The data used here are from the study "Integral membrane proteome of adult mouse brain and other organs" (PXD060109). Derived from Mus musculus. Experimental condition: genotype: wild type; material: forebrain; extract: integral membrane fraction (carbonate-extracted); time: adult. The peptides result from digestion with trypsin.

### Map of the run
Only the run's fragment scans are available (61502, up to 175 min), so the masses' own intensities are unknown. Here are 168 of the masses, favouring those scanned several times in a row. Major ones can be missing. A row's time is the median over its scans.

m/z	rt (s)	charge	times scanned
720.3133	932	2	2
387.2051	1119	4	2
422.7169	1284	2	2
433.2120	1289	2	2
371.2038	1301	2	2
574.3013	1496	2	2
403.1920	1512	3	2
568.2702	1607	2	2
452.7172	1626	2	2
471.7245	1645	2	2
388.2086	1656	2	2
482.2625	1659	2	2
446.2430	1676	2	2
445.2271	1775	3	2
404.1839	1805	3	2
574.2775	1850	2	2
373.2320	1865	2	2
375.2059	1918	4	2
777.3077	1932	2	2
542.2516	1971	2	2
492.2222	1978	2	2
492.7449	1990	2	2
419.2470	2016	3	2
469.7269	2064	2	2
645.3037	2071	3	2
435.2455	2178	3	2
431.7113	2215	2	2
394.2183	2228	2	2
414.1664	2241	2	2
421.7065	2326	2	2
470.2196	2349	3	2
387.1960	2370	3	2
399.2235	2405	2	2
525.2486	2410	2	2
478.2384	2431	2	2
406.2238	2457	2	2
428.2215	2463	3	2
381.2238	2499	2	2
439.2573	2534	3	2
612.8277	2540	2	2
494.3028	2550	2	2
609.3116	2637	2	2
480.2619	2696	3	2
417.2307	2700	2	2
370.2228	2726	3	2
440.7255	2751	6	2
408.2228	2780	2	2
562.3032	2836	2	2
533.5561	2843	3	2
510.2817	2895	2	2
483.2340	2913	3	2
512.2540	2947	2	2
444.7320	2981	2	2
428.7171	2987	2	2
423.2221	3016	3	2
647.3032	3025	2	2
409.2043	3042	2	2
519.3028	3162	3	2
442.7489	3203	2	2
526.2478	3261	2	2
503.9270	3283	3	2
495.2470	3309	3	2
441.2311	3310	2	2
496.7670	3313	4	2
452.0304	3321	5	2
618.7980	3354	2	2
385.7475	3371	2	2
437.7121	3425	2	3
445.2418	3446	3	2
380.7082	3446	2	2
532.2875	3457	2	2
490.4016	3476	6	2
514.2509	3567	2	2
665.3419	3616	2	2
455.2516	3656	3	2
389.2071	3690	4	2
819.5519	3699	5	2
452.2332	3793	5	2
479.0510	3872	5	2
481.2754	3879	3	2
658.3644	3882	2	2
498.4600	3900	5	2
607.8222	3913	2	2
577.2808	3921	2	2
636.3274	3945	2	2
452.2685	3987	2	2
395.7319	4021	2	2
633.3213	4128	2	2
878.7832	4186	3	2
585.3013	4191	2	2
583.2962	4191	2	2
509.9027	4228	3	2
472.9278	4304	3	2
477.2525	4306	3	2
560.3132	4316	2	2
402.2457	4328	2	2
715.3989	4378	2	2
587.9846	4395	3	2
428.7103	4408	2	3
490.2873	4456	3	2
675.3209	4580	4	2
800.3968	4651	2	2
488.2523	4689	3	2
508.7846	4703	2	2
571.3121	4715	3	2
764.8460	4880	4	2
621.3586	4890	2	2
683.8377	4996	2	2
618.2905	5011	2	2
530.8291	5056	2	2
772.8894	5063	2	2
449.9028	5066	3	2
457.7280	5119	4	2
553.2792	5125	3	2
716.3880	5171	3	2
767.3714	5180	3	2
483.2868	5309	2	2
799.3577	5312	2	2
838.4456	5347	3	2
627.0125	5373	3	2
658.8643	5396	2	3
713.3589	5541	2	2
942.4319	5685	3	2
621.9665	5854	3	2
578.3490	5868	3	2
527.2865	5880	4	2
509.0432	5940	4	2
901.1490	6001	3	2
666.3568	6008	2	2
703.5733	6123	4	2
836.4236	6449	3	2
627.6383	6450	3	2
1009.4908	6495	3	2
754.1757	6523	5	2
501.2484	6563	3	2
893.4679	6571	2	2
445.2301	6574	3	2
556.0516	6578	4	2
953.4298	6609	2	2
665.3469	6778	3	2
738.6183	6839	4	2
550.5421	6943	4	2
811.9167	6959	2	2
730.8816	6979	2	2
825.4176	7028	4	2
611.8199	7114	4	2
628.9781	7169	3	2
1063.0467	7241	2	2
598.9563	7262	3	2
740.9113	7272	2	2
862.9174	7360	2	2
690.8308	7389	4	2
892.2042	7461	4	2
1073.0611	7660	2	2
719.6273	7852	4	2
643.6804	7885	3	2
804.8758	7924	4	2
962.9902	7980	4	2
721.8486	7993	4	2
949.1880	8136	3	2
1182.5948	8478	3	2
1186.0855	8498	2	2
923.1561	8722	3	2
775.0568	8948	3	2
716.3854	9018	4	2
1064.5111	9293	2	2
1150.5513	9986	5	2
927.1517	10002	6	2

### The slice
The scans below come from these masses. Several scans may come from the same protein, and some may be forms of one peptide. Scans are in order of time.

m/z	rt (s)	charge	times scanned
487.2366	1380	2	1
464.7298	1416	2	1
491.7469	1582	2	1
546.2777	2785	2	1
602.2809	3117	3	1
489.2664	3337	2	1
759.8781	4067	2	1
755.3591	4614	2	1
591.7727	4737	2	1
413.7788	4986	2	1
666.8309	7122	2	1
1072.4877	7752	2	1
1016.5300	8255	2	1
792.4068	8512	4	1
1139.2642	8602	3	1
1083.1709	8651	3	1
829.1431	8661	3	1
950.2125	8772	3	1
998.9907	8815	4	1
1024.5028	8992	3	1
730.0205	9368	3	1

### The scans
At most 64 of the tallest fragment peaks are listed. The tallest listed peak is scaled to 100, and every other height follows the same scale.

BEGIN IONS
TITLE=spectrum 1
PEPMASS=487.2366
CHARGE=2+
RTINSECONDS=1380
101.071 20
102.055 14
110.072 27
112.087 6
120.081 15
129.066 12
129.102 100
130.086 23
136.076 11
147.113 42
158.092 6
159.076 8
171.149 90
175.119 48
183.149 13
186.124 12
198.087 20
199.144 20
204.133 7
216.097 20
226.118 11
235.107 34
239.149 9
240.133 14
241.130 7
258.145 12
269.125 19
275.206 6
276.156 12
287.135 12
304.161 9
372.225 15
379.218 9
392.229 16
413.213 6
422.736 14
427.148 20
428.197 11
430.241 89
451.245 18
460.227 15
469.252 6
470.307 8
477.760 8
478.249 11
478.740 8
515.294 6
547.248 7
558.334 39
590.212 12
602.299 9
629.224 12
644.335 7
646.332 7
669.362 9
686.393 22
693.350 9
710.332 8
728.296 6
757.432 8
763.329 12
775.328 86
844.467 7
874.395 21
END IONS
Candidate: VVGKYC[Trioxidation]EK
Match probability: 0.90
Protein: Clathrin heavy chain 1 (Cltc, Q68FD5)
Ions assigned: E immonium = 102.055; y1-H2O = 129.102; y1-NH3 = 130.086; Y immonium = 136.076; y1 = 147.113; a2 = 171.149; b2 = 199.144; y2-H2O = 258.145; y2 = 276.156; y3 = 427.148; y4 = 590.212; y6 = 775.328; y7 = 874.395

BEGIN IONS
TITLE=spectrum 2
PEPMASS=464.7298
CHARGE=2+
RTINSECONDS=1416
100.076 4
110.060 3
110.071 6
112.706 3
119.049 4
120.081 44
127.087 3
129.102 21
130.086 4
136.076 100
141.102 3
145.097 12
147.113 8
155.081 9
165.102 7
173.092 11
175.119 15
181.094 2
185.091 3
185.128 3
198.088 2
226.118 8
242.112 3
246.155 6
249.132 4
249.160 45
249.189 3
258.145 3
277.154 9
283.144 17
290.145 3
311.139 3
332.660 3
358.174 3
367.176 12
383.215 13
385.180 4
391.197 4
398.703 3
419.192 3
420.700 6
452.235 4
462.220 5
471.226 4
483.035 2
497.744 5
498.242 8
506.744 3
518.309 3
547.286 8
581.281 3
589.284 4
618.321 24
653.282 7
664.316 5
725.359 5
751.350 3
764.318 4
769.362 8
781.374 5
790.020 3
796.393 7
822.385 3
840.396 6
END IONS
Candidate: FYAKDER
Match probability: 0.95
Protein: Cytosolic 5'-nucleotidase 1B (Nt5c1b, Q91YE9)
Ions assigned: F immonium = 120.081; Y immonium = 136.076; y1 = 175.119; a2 = 283.144; b2 = 311.139; y6 2+ = 391.197; y3 = 419.192; y4 = 547.286; y5 = 618.321

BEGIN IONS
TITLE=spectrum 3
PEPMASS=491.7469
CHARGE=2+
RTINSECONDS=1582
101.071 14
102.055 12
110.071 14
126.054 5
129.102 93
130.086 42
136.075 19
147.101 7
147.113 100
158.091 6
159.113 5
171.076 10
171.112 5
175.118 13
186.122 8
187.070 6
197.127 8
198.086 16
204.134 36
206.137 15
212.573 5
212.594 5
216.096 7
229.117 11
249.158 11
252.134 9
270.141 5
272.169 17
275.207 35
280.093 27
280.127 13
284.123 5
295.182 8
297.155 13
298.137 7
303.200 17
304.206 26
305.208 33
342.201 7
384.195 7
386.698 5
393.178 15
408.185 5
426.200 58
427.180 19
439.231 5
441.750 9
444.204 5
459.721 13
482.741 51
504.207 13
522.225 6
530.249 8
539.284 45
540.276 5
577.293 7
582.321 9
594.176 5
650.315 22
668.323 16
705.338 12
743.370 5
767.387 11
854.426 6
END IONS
Candidate: QSVELC[Trioxidation]KK
Match probability: 0.90
Protein: Clathrin heavy chain 1 (Cltc, Q68FD5)
Ions assigned: a1 = 101.071; E immonium = 102.055; y1-H2O = 129.102; y1-NH3 = 130.086; y1 = 147.113; b2-H2O = 198.086; b2 = 216.096; int VE = 229.117; y4 2+ = 270.141; y2 = 275.207; int C[Trioxidation]K = 280.093; b3-H2O = 297.155; b3-NH3 = 298.137; int VEL = 342.201; y6 2+ = 384.195; int LC[Trioxidation]K = 393.178; y3 = 426.200; b4-NH3 = 427.180; b4 = 444.204; prec-H2O 2+ = 482.741; y4 = 539.284; y5-H2O = 650.315; y5 = 668.323; y6 = 767.387; y7 = 854.426

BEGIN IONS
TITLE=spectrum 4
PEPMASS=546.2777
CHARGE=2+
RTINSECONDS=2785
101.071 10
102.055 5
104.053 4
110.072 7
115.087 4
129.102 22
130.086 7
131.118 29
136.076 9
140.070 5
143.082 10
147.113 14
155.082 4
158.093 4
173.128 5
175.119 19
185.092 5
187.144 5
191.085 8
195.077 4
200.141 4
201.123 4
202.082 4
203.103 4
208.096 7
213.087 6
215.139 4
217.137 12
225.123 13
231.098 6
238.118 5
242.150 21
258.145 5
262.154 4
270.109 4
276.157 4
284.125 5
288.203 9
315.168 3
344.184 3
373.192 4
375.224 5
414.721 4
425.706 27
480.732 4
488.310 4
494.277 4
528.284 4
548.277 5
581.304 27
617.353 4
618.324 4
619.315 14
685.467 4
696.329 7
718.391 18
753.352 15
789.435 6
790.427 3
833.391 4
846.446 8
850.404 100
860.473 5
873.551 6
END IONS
Candidate: LQPGDSGVYR
Match probability: 0.99
Protein: Netrin receptor DCC (Dcc, P70211)
Ions assigned: Q immonium = 101.071; Y immonium = 136.076; int PG = 155.082; y1-NH3 = 158.093; y1 = 175.119; b2-NH3 = 225.123; b2 = 242.150; int PGD = 270.109; y8 2+ = 425.706; y9-H2O 2+ = 480.732; y4 = 494.277; y5 = 581.304; y6 = 696.329; y7 = 753.352; y8 = 850.404

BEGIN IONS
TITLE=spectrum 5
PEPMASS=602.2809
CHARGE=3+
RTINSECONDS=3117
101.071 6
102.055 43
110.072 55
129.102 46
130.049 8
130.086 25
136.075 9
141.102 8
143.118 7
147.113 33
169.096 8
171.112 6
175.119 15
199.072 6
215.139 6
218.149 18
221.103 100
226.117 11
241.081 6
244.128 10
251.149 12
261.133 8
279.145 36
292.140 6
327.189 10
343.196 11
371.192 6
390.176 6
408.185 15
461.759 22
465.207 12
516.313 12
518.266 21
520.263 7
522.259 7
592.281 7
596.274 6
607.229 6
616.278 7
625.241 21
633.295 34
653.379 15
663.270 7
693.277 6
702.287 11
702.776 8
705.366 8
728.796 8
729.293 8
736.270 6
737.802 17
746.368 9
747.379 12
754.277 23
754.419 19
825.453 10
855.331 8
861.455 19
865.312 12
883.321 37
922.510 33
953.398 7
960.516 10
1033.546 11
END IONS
Candidate: [Formyl]-IHEGC[Carbamidomethyl]EEPATHNALAK
Match probability: 0.85
Protein: Clathrin heavy chain 1 (Cltc, Q68FD5)
Ions assigned: E immonium = 102.055; H immonium = 110.072; y1-H2O = 129.102; y1-NH3 = 130.086; int PA-CO = 141.102; y1 = 147.113; int PA = 169.096; y2 = 218.149; a2 = 251.149; b2-H2O = 261.133; b2 = 279.145; y6 2+ = 327.189; b3-H2O = 390.176; b3 = 408.185; y9 2+ = 461.759; b4 = 465.207; y5 = 516.313; int PATHNA = 592.281; prec-H2O 3+ = 596.274; b5-H2O = 607.229; b5 = 625.241; y6 = 653.379; b12-H2O 2+ = 693.277; b12 2+ = 702.287; b13-H2O 2+ = 728.796; b13-NH3 2+ = 729.293; b6-H2O = 736.270; b13 2+ = 737.802; b6 = 754.277; y7 = 754.419; y8 = 825.453; a7 = 855.331; b7-H2O = 865.312; b7 = 883.321; y9 = 922.510; y10-H2O = 1033.546

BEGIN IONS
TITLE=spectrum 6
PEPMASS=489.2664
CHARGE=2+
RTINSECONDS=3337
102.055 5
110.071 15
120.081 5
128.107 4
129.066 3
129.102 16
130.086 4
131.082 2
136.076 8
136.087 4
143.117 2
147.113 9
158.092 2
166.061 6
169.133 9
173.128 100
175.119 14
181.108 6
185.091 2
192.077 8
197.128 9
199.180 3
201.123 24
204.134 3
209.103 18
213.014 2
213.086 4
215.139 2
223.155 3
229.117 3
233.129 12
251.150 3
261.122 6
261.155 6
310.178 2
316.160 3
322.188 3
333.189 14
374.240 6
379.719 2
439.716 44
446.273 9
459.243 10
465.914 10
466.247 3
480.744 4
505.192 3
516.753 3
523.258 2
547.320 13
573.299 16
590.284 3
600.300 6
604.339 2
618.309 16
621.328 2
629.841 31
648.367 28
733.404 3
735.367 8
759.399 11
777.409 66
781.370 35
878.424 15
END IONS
Candidate: SIETTLGTR
Match probability: 0.99
Protein: AarF domain-containing protein kinase 1 (Adck1, Q9D0L4)
Ions assigned: E immonium = 102.055; y1-NH3 = 158.092; a2 = 173.128; y1 = 175.119; int TL-H2O = 197.128; b2 = 201.123; int TL = 215.139; y3-NH3 = 316.160; y3 = 333.189; y4 = 446.273; y5 = 547.320; y6 = 648.367; y7-H2O = 759.399; y7 = 777.409

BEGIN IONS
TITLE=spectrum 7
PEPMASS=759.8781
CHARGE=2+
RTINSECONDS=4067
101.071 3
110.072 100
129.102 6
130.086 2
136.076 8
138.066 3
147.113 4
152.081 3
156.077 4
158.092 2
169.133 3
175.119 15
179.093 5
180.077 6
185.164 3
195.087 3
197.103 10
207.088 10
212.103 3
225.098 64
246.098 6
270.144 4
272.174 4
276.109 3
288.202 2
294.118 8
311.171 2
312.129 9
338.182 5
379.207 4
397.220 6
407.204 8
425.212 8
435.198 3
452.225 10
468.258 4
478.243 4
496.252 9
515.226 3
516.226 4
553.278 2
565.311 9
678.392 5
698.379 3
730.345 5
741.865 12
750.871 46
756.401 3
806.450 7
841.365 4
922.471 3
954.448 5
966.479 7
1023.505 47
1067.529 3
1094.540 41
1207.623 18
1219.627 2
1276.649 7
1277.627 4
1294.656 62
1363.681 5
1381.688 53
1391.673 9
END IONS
Candidate: HSSLAGC[Carbamidomethyl]QIINYR
Match probability: 0.99
Protein: Clathrin heavy chain 1 (Cltc, Q68FD5)
Ions assigned: Q immonium = 101.071; H immonium = 110.072; Y immonium = 136.076; y1-NH3 = 158.092; y1 = 175.119; a2 = 197.103; b2-H2O = 207.088; b2 = 225.098; b3-H2O = 294.118; b3 = 312.129; y2 = 338.182; a4 = 397.220; b4-H2O = 407.204; b4 = 425.212; y3-NH3 = 435.198; y3 = 452.225; a5 = 468.258; b5-H2O = 478.243; b5 = 496.252; b6 = 553.278; y4 = 565.311; y5 = 678.392; prec-H2O 2+ = 750.871; y6 = 806.450; b8 = 841.365; b9 = 954.448; y7 = 966.479; y8 = 1023.505; b10 = 1067.529; y9 = 1094.540; y10 = 1207.623; y11-H2O = 1276.649; y11-NH3 = 1277.627; y11 = 1294.656; y12-H2O = 1363.681; y12 = 1381.688

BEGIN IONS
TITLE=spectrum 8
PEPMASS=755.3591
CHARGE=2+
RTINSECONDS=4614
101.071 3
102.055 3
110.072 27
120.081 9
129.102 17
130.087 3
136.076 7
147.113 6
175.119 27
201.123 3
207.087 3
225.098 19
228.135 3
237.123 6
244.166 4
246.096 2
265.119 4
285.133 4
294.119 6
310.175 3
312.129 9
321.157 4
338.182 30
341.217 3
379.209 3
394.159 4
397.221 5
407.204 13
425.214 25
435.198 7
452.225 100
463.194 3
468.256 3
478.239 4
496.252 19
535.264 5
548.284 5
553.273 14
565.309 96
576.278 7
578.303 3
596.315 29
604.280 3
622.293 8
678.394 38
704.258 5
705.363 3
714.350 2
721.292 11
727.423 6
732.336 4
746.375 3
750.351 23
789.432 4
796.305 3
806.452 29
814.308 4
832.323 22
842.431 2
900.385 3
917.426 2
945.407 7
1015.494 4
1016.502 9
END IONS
Against scan 7, the neutral mass is about 9.04 Da lighter. Recurring here: scan 7's b5, b6, y1, y2, y3, y4, y5 and y6. Moved by the same mass: scan 7's b8 to 832.323, b9 to 945.407.
Candidate: HSSLAGC[Trioxidation]QIINYR
Match probability: 0.90
Protein: Clathrin heavy chain 1 (Cltc, Q68FD5)
Ions assigned: Q immonium = 101.071; H immonium = 110.072; Y immonium = 136.076; y1 = 175.119; int SL = 201.123; b2-H2O = 207.087; b2 = 225.098; int IN = 228.135; b3-H2O = 294.119; b3 = 312.129; y2-NH3 = 321.157; y2 = 338.182; int IIN = 341.217; a4 = 397.221; b4-H2O = 407.204; b4 = 425.214; y3-NH3 = 435.198; y3 = 452.225; a5 = 468.256; b5-H2O = 478.239; b5 = 496.252; b6-H2O = 535.264; y4-NH3 = 548.284; b6 = 553.273; y4 = 565.309; y5 = 678.394; y6-NH3 = 789.432; y6 = 806.452; b8-H2O = 814.308; b8 = 832.323; b9 = 945.407

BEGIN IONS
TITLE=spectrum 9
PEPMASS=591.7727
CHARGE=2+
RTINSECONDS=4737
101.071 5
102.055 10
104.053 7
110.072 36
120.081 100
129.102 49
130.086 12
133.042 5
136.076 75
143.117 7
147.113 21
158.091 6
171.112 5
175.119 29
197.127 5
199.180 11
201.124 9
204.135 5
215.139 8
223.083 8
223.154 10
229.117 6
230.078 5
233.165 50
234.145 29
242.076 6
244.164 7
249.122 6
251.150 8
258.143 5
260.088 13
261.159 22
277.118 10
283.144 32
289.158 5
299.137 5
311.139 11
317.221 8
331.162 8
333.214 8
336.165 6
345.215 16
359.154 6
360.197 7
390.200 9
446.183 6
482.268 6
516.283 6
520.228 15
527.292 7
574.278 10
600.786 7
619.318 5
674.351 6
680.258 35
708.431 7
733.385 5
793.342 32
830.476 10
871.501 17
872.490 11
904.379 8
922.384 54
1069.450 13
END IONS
Candidate: LFELC[Carbamidomethyl]C[Carbamidomethyl]ANR
Match probability: 0.99
Protein: AarF domain-containing protein kinase 1 (Adck1, Q9D0L4)
Ions assigned: E immonium = 102.055; F immonium = 120.081; C(cam) immonium = 133.042; y1-NH3 = 158.091; y1 = 175.119; a2 = 233.165; b2 = 261.159; y2 = 289.158; y3 = 360.197; b3 = 390.200; y4 = 520.228; y5 = 680.258; y6 = 793.342; y7-H2O = 904.379; y7 = 922.384; y8 = 1069.450

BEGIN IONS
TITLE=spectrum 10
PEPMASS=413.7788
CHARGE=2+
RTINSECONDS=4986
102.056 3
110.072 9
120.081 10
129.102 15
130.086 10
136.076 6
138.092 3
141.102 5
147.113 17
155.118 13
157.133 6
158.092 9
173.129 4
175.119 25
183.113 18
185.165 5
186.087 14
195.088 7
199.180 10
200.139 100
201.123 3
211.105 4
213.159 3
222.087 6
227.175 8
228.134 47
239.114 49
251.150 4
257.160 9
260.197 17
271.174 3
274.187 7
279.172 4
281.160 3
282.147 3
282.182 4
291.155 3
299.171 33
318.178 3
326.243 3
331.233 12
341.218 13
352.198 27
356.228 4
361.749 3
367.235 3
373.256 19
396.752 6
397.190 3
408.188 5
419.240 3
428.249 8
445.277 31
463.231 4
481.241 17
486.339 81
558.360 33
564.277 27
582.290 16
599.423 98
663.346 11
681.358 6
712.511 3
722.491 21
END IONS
Candidate: NLILVVR
Match probability: 0.99
Protein: Clathrin heavy chain 1 (Cltc, Q68FD5)
Ions assigned: y1-NH3 = 158.092; y1 = 175.119; int LV-CO = 185.165; int LI-CO = 199.180; a2 = 200.139; b2-NH3 = 211.105; int LV = 213.159; int LI = 227.175; b2 = 228.134; y2-NH3 = 257.160; y2 = 274.187; int ILV = 326.243; b3 = 341.218; y3-NH3 = 356.228; y3 = 373.256; y4 = 486.339; y5 = 599.423; y6 = 712.511
Further peaks fit a co-eluting peptide: THIETVINALK [z=3] - y1 = 147.113; b2 = 239.114; y2 = 260.197; y3 = 331.233; b3 = 352.198; y4 = 445.277; b4 = 481.241; y5 = 558.360; b5 = 582.290; b6 = 681.358

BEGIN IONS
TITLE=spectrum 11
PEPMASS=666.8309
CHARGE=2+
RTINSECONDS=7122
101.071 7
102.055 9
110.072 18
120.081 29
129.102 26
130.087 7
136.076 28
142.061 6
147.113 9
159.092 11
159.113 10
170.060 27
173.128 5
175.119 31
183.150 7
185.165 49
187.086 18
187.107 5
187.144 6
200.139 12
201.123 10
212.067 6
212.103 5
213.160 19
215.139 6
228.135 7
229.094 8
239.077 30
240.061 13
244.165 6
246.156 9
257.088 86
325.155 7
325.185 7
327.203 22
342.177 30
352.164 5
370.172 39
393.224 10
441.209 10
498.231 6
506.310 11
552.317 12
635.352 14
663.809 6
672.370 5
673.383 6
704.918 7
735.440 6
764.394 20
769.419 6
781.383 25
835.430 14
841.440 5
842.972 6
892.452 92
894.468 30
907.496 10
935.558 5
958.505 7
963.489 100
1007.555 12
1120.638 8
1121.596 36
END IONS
Candidate: [Formyl]-NNLAGAEELFAR
Match probability: 0.85
Protein: Clathrin heavy chain 1 (Cltc, Q68FD5)
Ions assigned: E immonium = 102.055; F immonium = 120.081; y1 = 175.119; int NL-CO = 200.139; int NL = 228.135; a2 = 229.094; b2-H2O = 239.077; b2-NH3 = 240.061; y2 = 246.156; b2 = 257.088; a3 = 342.177; b3-H2O = 352.164; b3 = 370.172; y3 = 393.224; b4 = 441.209; b5 = 498.231; y4 = 506.310; y5 = 635.352; y6 = 764.394; y7 = 835.430; y8 = 892.452; y9 = 963.489

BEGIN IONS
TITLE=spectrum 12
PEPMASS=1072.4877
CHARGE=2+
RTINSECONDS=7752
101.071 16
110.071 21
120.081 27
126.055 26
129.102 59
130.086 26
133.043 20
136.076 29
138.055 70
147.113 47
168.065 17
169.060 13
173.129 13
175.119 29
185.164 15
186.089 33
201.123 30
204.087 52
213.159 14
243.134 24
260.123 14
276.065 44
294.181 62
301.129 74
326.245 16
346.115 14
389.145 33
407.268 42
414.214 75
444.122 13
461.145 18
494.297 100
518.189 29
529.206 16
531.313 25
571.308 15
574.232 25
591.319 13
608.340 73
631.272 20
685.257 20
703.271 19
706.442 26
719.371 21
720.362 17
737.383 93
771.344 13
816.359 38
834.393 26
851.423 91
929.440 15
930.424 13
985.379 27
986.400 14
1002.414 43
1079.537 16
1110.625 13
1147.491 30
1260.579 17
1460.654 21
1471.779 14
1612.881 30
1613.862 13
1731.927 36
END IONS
Candidate: GQC[Carbamidomethyl]DLELINVC[Trioxidation]NENSLFK
Match probability: 0.90
Protein: Clathrin heavy chain 1 (Cltc, Q68FD5)
Ions assigned: Q immonium = 101.071; F immonium = 120.081; y1-H2O = 129.102; y1-NH3 = 130.086; C(cam) immonium = 133.043; y1 = 147.113; b2-NH3 = 169.060; int SL-CO = 173.129; b2 = 186.089; int SL = 201.123; int LE = 243.134; int C[Carbamidomethyl]D = 276.065; y2 = 294.181; b3 = 346.115; y3 = 407.268; b4-NH3 = 444.122; b4 = 461.145; y4 = 494.297; int C[Carbamidomethyl]DLE = 518.189; b5 = 574.232; y5-NH3 = 591.319; y5 = 608.340; b6-H2O = 685.257; b6 = 703.271; y6-H2O = 719.371; y6-NH3 = 720.362; y6 = 737.383; b7 = 816.359; y7-NH3 = 834.393; y7 = 851.423; b8 = 929.440; y8 = 1002.414

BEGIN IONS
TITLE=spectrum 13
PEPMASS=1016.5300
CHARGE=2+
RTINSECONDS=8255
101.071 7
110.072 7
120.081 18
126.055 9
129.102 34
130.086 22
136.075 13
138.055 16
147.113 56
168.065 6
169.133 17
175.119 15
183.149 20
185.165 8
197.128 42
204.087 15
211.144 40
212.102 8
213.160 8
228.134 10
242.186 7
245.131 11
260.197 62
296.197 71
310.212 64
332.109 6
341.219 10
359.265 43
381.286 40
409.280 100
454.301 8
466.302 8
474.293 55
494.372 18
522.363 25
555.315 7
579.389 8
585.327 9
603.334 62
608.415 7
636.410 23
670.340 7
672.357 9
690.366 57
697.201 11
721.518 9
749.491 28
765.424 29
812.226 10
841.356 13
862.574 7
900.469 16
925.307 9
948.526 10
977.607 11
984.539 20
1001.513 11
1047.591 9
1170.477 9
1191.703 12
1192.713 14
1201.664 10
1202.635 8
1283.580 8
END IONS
Candidate: LPVVIGGLLDVDC[Trioxidation]SEDVIK
Match probability: 0.90
Protein: Clathrin heavy chain 1 (Cltc, Q68FD5)
Ions assigned: y1-H2O = 129.102; y1-NH3 = 130.086; y1 = 147.113; int PV-CO = 169.133; a2 = 183.149; int VI-CO = 185.165; int PV = 197.128; b2 = 211.144; int VI = 213.160; int IGG = 228.134; y2-H2O = 242.186; y2 = 260.197; int PVV = 296.197; b3 = 310.212; int SED = 332.109; int IGGL = 341.219; y3 = 359.265; a4 = 381.286; b4 = 409.280; int PVVIG = 466.302; y4 = 474.293; a5 = 494.372; b5 = 522.363; b6 = 579.389; y5-H2O = 585.327; y5 = 603.334; a7 = 608.415; b7 = 636.410; y6-H2O = 672.357; y6 = 690.366; b8 = 749.491; y7 = 841.356; b9 = 862.574; b10 = 977.607; y10 = 1170.477; b12 = 1191.703; b12 iso1 = 1192.713

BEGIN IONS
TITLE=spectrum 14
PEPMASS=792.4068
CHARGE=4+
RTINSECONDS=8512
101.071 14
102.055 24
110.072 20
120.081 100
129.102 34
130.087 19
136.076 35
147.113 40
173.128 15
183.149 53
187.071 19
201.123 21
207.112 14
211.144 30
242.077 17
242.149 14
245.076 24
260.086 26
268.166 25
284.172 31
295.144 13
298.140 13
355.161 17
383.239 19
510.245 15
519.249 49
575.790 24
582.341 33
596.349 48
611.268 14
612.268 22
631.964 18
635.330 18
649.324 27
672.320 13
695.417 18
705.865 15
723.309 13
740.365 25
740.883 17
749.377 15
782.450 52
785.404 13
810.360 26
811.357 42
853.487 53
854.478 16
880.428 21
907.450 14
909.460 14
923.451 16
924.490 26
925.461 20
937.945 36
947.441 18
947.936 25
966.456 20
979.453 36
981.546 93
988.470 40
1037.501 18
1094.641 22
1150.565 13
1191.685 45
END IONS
Candidate: EDLGKEIHDLFLSFDDTPLGAASLAQVHK
Match probability: 0.99
Protein: AarF domain-containing protein kinase 1 (Adck1, Q9D0L4)
Ions assigned: Q immonium = 101.071; a1 = 102.055; H immonium = 110.072; F immonium = 120.081; y1-H2O = 129.102; y1-NH3 = 130.087; y1 = 147.113; int LS-CO = 173.128; int PL-CO = 183.149; int LS = 201.123; int PL = 211.144; int LGA = 242.149; b2 = 245.076; int PLG = 268.166; y2 = 284.172; y3 = 383.239; b9-H2O 2+ = 510.245; b9 2+ = 519.249; b10 2+ = 575.790; y5 = 582.341; y12 2+ = 596.349; b11 2+ = 649.324; b6 = 672.320; y6 = 695.417; b12 2+ = 705.865; b13 2+ = 749.377; y7 = 782.450; b7 = 785.404; y8 = 853.487; b15 2+ = 880.428; b16 2+ = 937.945; b17-H2O 2+ = 979.453; y10 = 981.546; b17 2+ = 988.470; b9 = 1037.501; y11 = 1094.641; b10 = 1150.565; y12 = 1191.685

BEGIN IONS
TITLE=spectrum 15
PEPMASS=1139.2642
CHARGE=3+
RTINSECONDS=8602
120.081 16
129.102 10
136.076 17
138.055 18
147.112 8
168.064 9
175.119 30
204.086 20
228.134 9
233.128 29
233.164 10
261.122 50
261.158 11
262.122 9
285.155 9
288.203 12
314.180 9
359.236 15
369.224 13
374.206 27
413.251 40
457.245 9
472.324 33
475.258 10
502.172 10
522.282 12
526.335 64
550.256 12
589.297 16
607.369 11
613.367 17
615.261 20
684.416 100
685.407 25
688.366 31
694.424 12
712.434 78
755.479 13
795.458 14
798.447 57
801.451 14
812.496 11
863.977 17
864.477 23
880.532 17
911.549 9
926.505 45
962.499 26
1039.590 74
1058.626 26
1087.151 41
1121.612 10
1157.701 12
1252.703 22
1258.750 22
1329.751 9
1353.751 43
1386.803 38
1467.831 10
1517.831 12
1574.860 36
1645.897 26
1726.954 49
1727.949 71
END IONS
Candidate: KGQVLSVC[Trioxidation]VEEENIIPYITNVLQNPDLALR
Match probability: 0.85
Protein: Clathrin heavy chain 1 (Cltc, Q68FD5)
Ions assigned: Y immonium = 136.076; y1 = 175.119; int QV = 228.134; int PY-CO = 233.128; int PY = 261.122; int GQV = 285.155; y2 = 288.203; b3 = 314.180; int IPY = 374.206; b4 = 413.251; y4 = 472.324; int PYIT = 475.258; b5 = 526.335; int PYITN = 589.297; b6 = 613.367; int PYITNV = 688.366; b7-H2O = 694.424; b7 = 712.434; y7 = 798.447; y15 2+ = 863.977; y15 2+ iso1 = 864.477; y8 = 926.505; b9 = 962.499; y9 = 1039.590; y11 = 1252.703; y12 = 1353.751; y15 = 1726.954; y15 iso1 = 1727.949

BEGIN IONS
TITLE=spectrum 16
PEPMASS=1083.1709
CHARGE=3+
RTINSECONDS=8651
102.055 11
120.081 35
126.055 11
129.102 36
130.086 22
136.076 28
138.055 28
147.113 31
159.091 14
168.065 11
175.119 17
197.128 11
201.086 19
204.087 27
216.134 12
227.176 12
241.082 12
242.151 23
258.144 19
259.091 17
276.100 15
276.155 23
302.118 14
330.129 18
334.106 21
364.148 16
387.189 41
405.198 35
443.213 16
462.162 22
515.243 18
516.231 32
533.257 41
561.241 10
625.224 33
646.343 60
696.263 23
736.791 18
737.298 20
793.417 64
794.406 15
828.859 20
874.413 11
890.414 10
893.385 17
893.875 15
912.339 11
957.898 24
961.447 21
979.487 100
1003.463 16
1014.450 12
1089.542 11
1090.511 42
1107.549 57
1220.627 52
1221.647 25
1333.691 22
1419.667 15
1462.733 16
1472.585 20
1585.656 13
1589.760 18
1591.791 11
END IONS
Candidate: DAM[Oxidation]QYASESKDTELAEELLQWFLQEEK
Match probability: 0.99
Protein: Clathrin heavy chain 1 (Cltc, Q68FD5)
Ions assigned: E immonium = 102.055; F immonium = 120.081; y1-H2O = 129.102; y1-NH3 = 130.086; Y immonium = 136.076; y1 = 147.113; W immonium = 159.091; int AE = 201.086; int SK = 216.134; int LL = 227.176; int EE-H2O = 241.082; int LQ = 242.151; y2-H2O = 258.144; int EE = 259.091; int M[Oxidation]Q = 276.100; y2 = 276.155; int AEE = 330.129; b3 = 334.106; y3-H2O = 387.189; y3 = 405.198; int ELAE = 443.213; b4 = 462.162; y4-H2O = 515.243; y4-NH3 = 516.231; y4 = 533.257; b5 = 625.224; y5 = 646.343; b6 = 696.263; b13 2+ = 736.791; b13 2+ iso1 = 737.298; y6 = 793.417; b15 2+ = 828.859; b16 2+ = 893.385; b8 = 912.339; b17 2+ = 957.898; y7 = 979.487; b18 2+ = 1014.450; y8-H2O = 1089.542; y8-NH3 = 1090.511; y8 = 1107.549; y9 = 1220.627; y10 = 1333.691; y11 = 1462.733; b13 = 1472.585; b14 = 1585.656; y12 = 1591.791

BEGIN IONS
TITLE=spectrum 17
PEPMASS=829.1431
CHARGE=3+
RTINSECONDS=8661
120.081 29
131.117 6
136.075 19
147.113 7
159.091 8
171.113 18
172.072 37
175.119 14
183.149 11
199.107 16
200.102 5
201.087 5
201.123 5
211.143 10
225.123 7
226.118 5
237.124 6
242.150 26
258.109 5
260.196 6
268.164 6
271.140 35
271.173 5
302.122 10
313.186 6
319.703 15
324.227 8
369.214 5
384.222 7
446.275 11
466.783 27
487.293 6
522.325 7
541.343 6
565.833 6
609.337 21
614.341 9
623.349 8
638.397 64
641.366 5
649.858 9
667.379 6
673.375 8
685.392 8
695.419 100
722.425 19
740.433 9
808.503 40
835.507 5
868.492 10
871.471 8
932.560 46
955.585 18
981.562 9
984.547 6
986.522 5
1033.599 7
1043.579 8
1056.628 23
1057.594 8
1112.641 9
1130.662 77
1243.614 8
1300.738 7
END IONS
Candidate: IQAGASLVQLYTALTFLGPPVVAR
Match probability: 0.99
Protein: Dihydroorotate dehydrogenase (quinone), mitochondrial (Dhodh, O35435)
Ions assigned: F immonium = 120.081; Y immonium = 136.075; int LG = 171.113; y1 = 175.119; int QA = 200.102; int SL = 201.123; b2-NH3 = 225.123; b2 = 242.150; int LGP = 268.164; y5 2+ = 271.173; b3 = 313.186; y6 2+ = 319.703; y5 = 541.343; b7-H2O = 623.349; y6 = 638.397; b7 = 641.366; y7 = 695.419; b8-H2O = 722.425; b8 = 740.433; y8 = 808.503; b9 = 868.492; y9 = 955.585; b10 = 981.562; y10 = 1056.628
Further peaks fit a co-eluting peptide: GNVLSLEC[Carbamidomethyl]IAEGLPTPIIYWIK [z=3] - y1 = 147.113; b2 = 172.072; y2 = 260.196; b3 = 271.140; b4 = 384.222; y3 = 446.275; y4 = 609.337; y6 = 835.507; y7 = 932.560; y9 = 1130.662

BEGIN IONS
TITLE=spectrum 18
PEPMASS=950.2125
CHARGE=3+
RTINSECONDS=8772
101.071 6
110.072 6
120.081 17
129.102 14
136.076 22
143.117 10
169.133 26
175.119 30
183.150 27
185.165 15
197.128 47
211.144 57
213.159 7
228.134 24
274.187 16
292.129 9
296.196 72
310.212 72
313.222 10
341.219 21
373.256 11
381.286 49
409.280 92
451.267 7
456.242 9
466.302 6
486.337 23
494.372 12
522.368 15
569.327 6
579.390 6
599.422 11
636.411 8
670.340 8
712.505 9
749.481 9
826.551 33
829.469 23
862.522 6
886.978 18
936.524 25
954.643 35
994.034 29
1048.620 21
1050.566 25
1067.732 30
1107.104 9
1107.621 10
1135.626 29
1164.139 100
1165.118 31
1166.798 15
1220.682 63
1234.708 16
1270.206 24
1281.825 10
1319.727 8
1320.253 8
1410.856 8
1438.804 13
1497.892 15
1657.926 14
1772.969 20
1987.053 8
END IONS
Compared with scan 10, the neutral mass is about 2022.07 Da heavier. Recurring here: scan 10's y1, y2, y3, y4, y5 and y6.
Candidate: LPVVIGGLLDVDC[Carbamidomethyl]SEDVIKNLILVVR
Match probability: 0.99
Protein: Clathrin heavy chain 1 (Cltc, Q68FD5)
Ions assigned: int PV-CO = 169.133; y1 = 175.119; a2 = 183.150; int VI-CO = 185.165; int PV = 197.128; b2 = 211.144; int VI = 213.159; int NL = 228.134; y2 = 274.187; int PVV = 296.196; b3 = 310.212; int NLI = 341.219; y3 = 373.256; a4 = 381.286; b4 = 409.280; int PVVIG = 466.302; y4 = 486.337; a5 = 494.372; b5 = 522.368; b6 = 579.390; y5 = 599.422; b7 = 636.411; y6 = 712.505; b8 = 749.481; y7 = 826.551; y14 2+ = 829.469; y15 2+ = 886.978; y16 2+ = 936.524; y8 = 954.643; y17 2+ = 994.034; y18 2+ = 1050.566; y9 = 1067.732; y19 2+ = 1107.104; y20 2+ = 1135.626; y21 2+ = 1164.139; y10 = 1166.798; y22 2+ = 1220.682; y23 2+ = 1270.206; y11 = 1281.825; y24 2+ = 1319.727; y12 = 1410.856; y13 = 1497.892; y14 = 1657.926; y15 = 1772.969; y17 = 1987.053

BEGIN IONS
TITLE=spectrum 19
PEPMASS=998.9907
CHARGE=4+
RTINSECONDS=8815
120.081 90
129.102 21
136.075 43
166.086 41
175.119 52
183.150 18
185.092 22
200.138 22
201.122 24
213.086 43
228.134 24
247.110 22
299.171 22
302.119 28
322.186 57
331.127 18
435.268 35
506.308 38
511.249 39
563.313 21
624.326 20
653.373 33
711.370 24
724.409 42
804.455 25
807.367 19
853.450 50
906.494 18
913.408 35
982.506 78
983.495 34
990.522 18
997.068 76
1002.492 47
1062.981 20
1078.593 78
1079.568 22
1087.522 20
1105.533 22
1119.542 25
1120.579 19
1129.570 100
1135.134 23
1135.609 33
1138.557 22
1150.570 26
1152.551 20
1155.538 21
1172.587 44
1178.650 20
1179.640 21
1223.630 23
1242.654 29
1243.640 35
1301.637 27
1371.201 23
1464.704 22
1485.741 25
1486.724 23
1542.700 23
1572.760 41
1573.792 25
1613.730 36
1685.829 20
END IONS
Candidate: VM[Oxidation]EYINRLDNYDAPDIANIAISNELFEEAFAIFR
Match probability: 0.99
Protein: Clathrin heavy chain 1 (Cltc, Q68FD5)
Ions assigned: F immonium = 120.081; Y immonium = 136.075; y1 = 175.119; int PD-CO = 185.092; int IN-CO = 200.138; int IS = 201.122; int PD = 213.086; int IN = 228.134; b2 = 247.110; int IAN = 299.171; y2 = 322.186; int SNE = 331.127; y3 = 435.268; y4 = 506.308; int PDIAN = 511.249; y5 = 653.373; y6 = 724.409; b13 2+ = 807.367; y7 = 853.450; b15 2+ = 913.408; y8 = 982.506; y17-H2O 2+ = 983.495; y9 = 1129.570; b9 = 1150.570; y10 = 1242.654; y12 = 1485.741; b12 = 1542.700; y13 = 1572.760; b13 = 1613.730; y14 = 1685.829

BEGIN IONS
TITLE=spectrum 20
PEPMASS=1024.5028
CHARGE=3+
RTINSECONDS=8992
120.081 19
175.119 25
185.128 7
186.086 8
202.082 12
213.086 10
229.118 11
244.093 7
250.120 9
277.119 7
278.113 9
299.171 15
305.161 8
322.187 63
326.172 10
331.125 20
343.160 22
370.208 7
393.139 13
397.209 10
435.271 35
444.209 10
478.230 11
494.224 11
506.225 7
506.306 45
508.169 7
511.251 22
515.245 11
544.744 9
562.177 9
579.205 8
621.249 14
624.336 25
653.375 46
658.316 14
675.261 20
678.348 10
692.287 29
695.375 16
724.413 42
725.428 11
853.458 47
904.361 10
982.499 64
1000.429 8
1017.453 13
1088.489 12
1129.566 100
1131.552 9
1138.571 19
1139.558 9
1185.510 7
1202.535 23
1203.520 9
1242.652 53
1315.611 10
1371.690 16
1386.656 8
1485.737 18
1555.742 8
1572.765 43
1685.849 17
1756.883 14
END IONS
Relative to scan 19, this peptide measures about 921.45 Da lighter. The peaks in common include scan 19's y6, y7, y8, y9, y10, y12, y13 and y14. Shifted by that mass: that scan's b9 to 229.118 (b2 here), b12 to 621.249 (b5 here), b13 to 692.287 (b6 here).
Candidate: LDNYDAPDIANIAISNELFEEAFAIFR
Match probability: 0.99
Protein: Clathrin heavy chain 1 (Cltc, Q68FD5)
Ions assigned: F immonium = 120.081; y1 = 175.119; int IA = 185.128; int AN = 186.086; int SN = 202.082; int PD = 213.086; b2 = 229.118; int NE = 244.093; int NY-CO = 250.120; int FE = 277.119; int NY = 278.113; int IAN = 299.171; y2-NH3 = 305.161; y2 = 322.187; int PDI = 326.172; int SNE = 331.125; b3 = 343.160; int ANIA = 370.208; int DNY = 393.139; int APDI = 397.209; y3 = 435.271; int ISNE = 444.209; a4 = 478.230; b4 = 506.225; y4 = 506.306; int DNYD = 508.169; int PDIAN = 511.251; b5 = 621.249; int PDIANI = 624.336; y5 = 653.375; b6-NH3 = 675.261; b6 = 692.287; y6 = 724.413; y7 = 853.458; b8 = 904.361; y8 = 982.499; b9-NH3 = 1000.429; b9 = 1017.453; b10 = 1088.489; y9 = 1129.566; b11-NH3 = 1185.510; b11 = 1202.535; y10 = 1242.652; b12 = 1315.611; y11 = 1371.690; b13 = 1386.656; y12 = 1485.737; y13-NH3 = 1555.742; y13 = 1572.765; y14 = 1685.849; y15 = 1756.883

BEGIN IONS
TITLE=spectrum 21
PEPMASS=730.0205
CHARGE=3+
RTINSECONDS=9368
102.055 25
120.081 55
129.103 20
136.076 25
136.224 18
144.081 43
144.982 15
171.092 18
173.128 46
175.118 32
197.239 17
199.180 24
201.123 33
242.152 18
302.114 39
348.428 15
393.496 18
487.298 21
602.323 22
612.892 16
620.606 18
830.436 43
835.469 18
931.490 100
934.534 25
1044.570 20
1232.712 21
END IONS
Candidate: unidentified

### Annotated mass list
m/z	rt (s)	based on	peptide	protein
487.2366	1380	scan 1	VVGKYC[Trioxidation]EK	Cltc
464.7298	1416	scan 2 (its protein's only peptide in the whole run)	FYAKDER	Nt5c1b (rests on one peptide)
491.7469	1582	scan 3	QSVELC[Trioxidation]KK	Cltc
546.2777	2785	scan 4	LQPGDSGVYR	Dcc
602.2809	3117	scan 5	[Formyl]-IHEGC[Carbamidomethyl]EEPATHNALAK	Cltc
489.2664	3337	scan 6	SIETTLGTR	Adck1
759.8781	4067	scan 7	HSSLAGC[Carbamidomethyl]QIINYR	Cltc
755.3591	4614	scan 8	HSSLAGC[Trioxidation]QIINYR	Cltc
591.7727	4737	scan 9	LFELC[Carbamidomethyl]C[Carbamidomethyl]ANR	Adck1
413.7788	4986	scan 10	NLILVVR	Cltc
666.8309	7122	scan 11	[Formyl]-NNLAGAEELFAR	Cltc
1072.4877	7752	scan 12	GQC[Carbamidomethyl]DLELINVC[Trioxidation]NENSLFK	Cltc
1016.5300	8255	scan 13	LPVVIGGLLDVDC[Trioxidation]SEDVIK	Cltc
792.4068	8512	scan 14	EDLGKEIHDLFLSFDDTPLGAASLAQVHK	Adck1
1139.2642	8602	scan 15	KGQVLSVC[Trioxidation]VEEENIIPYITNVLQNPDLALR	Cltc
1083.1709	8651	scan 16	DAM[Oxidation]QYASESKDTELAEELLQWFLQEEK	Cltc
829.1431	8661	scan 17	IQAGASLVQLYTALTFLGPPVVAR	Dhodh
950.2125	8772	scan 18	LPVVIGGLLDVDC[Carbamidomethyl]SEDVIKNLILVVR	Cltc
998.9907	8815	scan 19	VM[Oxidation]EYINRLDNYDAPDIANIAISNELFEEAFAIFR	Cltc
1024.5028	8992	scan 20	LDNYDAPDIANIAISNELFEEAFAIFR	Cltc
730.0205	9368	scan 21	no label	-

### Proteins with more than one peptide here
- Scans 1, 3, 5, 7, 8, 10, 11, 12, 13, 15, 16, 18, 19 and 20: 13 peptides of Clathrin heavy chain 1 (Cltc, Q68FD5). These scans cover residues 145-157, 321-350, 355-366, 812-837, 866-881, 904-911, 924-941, 1040-1073, 1523-1530 and 1536-1562 of its 1675 residues.
- Scans 6, 9 and 14: 3 peptides of AarF domain-containing protein kinase 1 (Adck1, Q9D0L4). These scans cover residues 82-90, 136-164 and 440-448 of its 525 residues.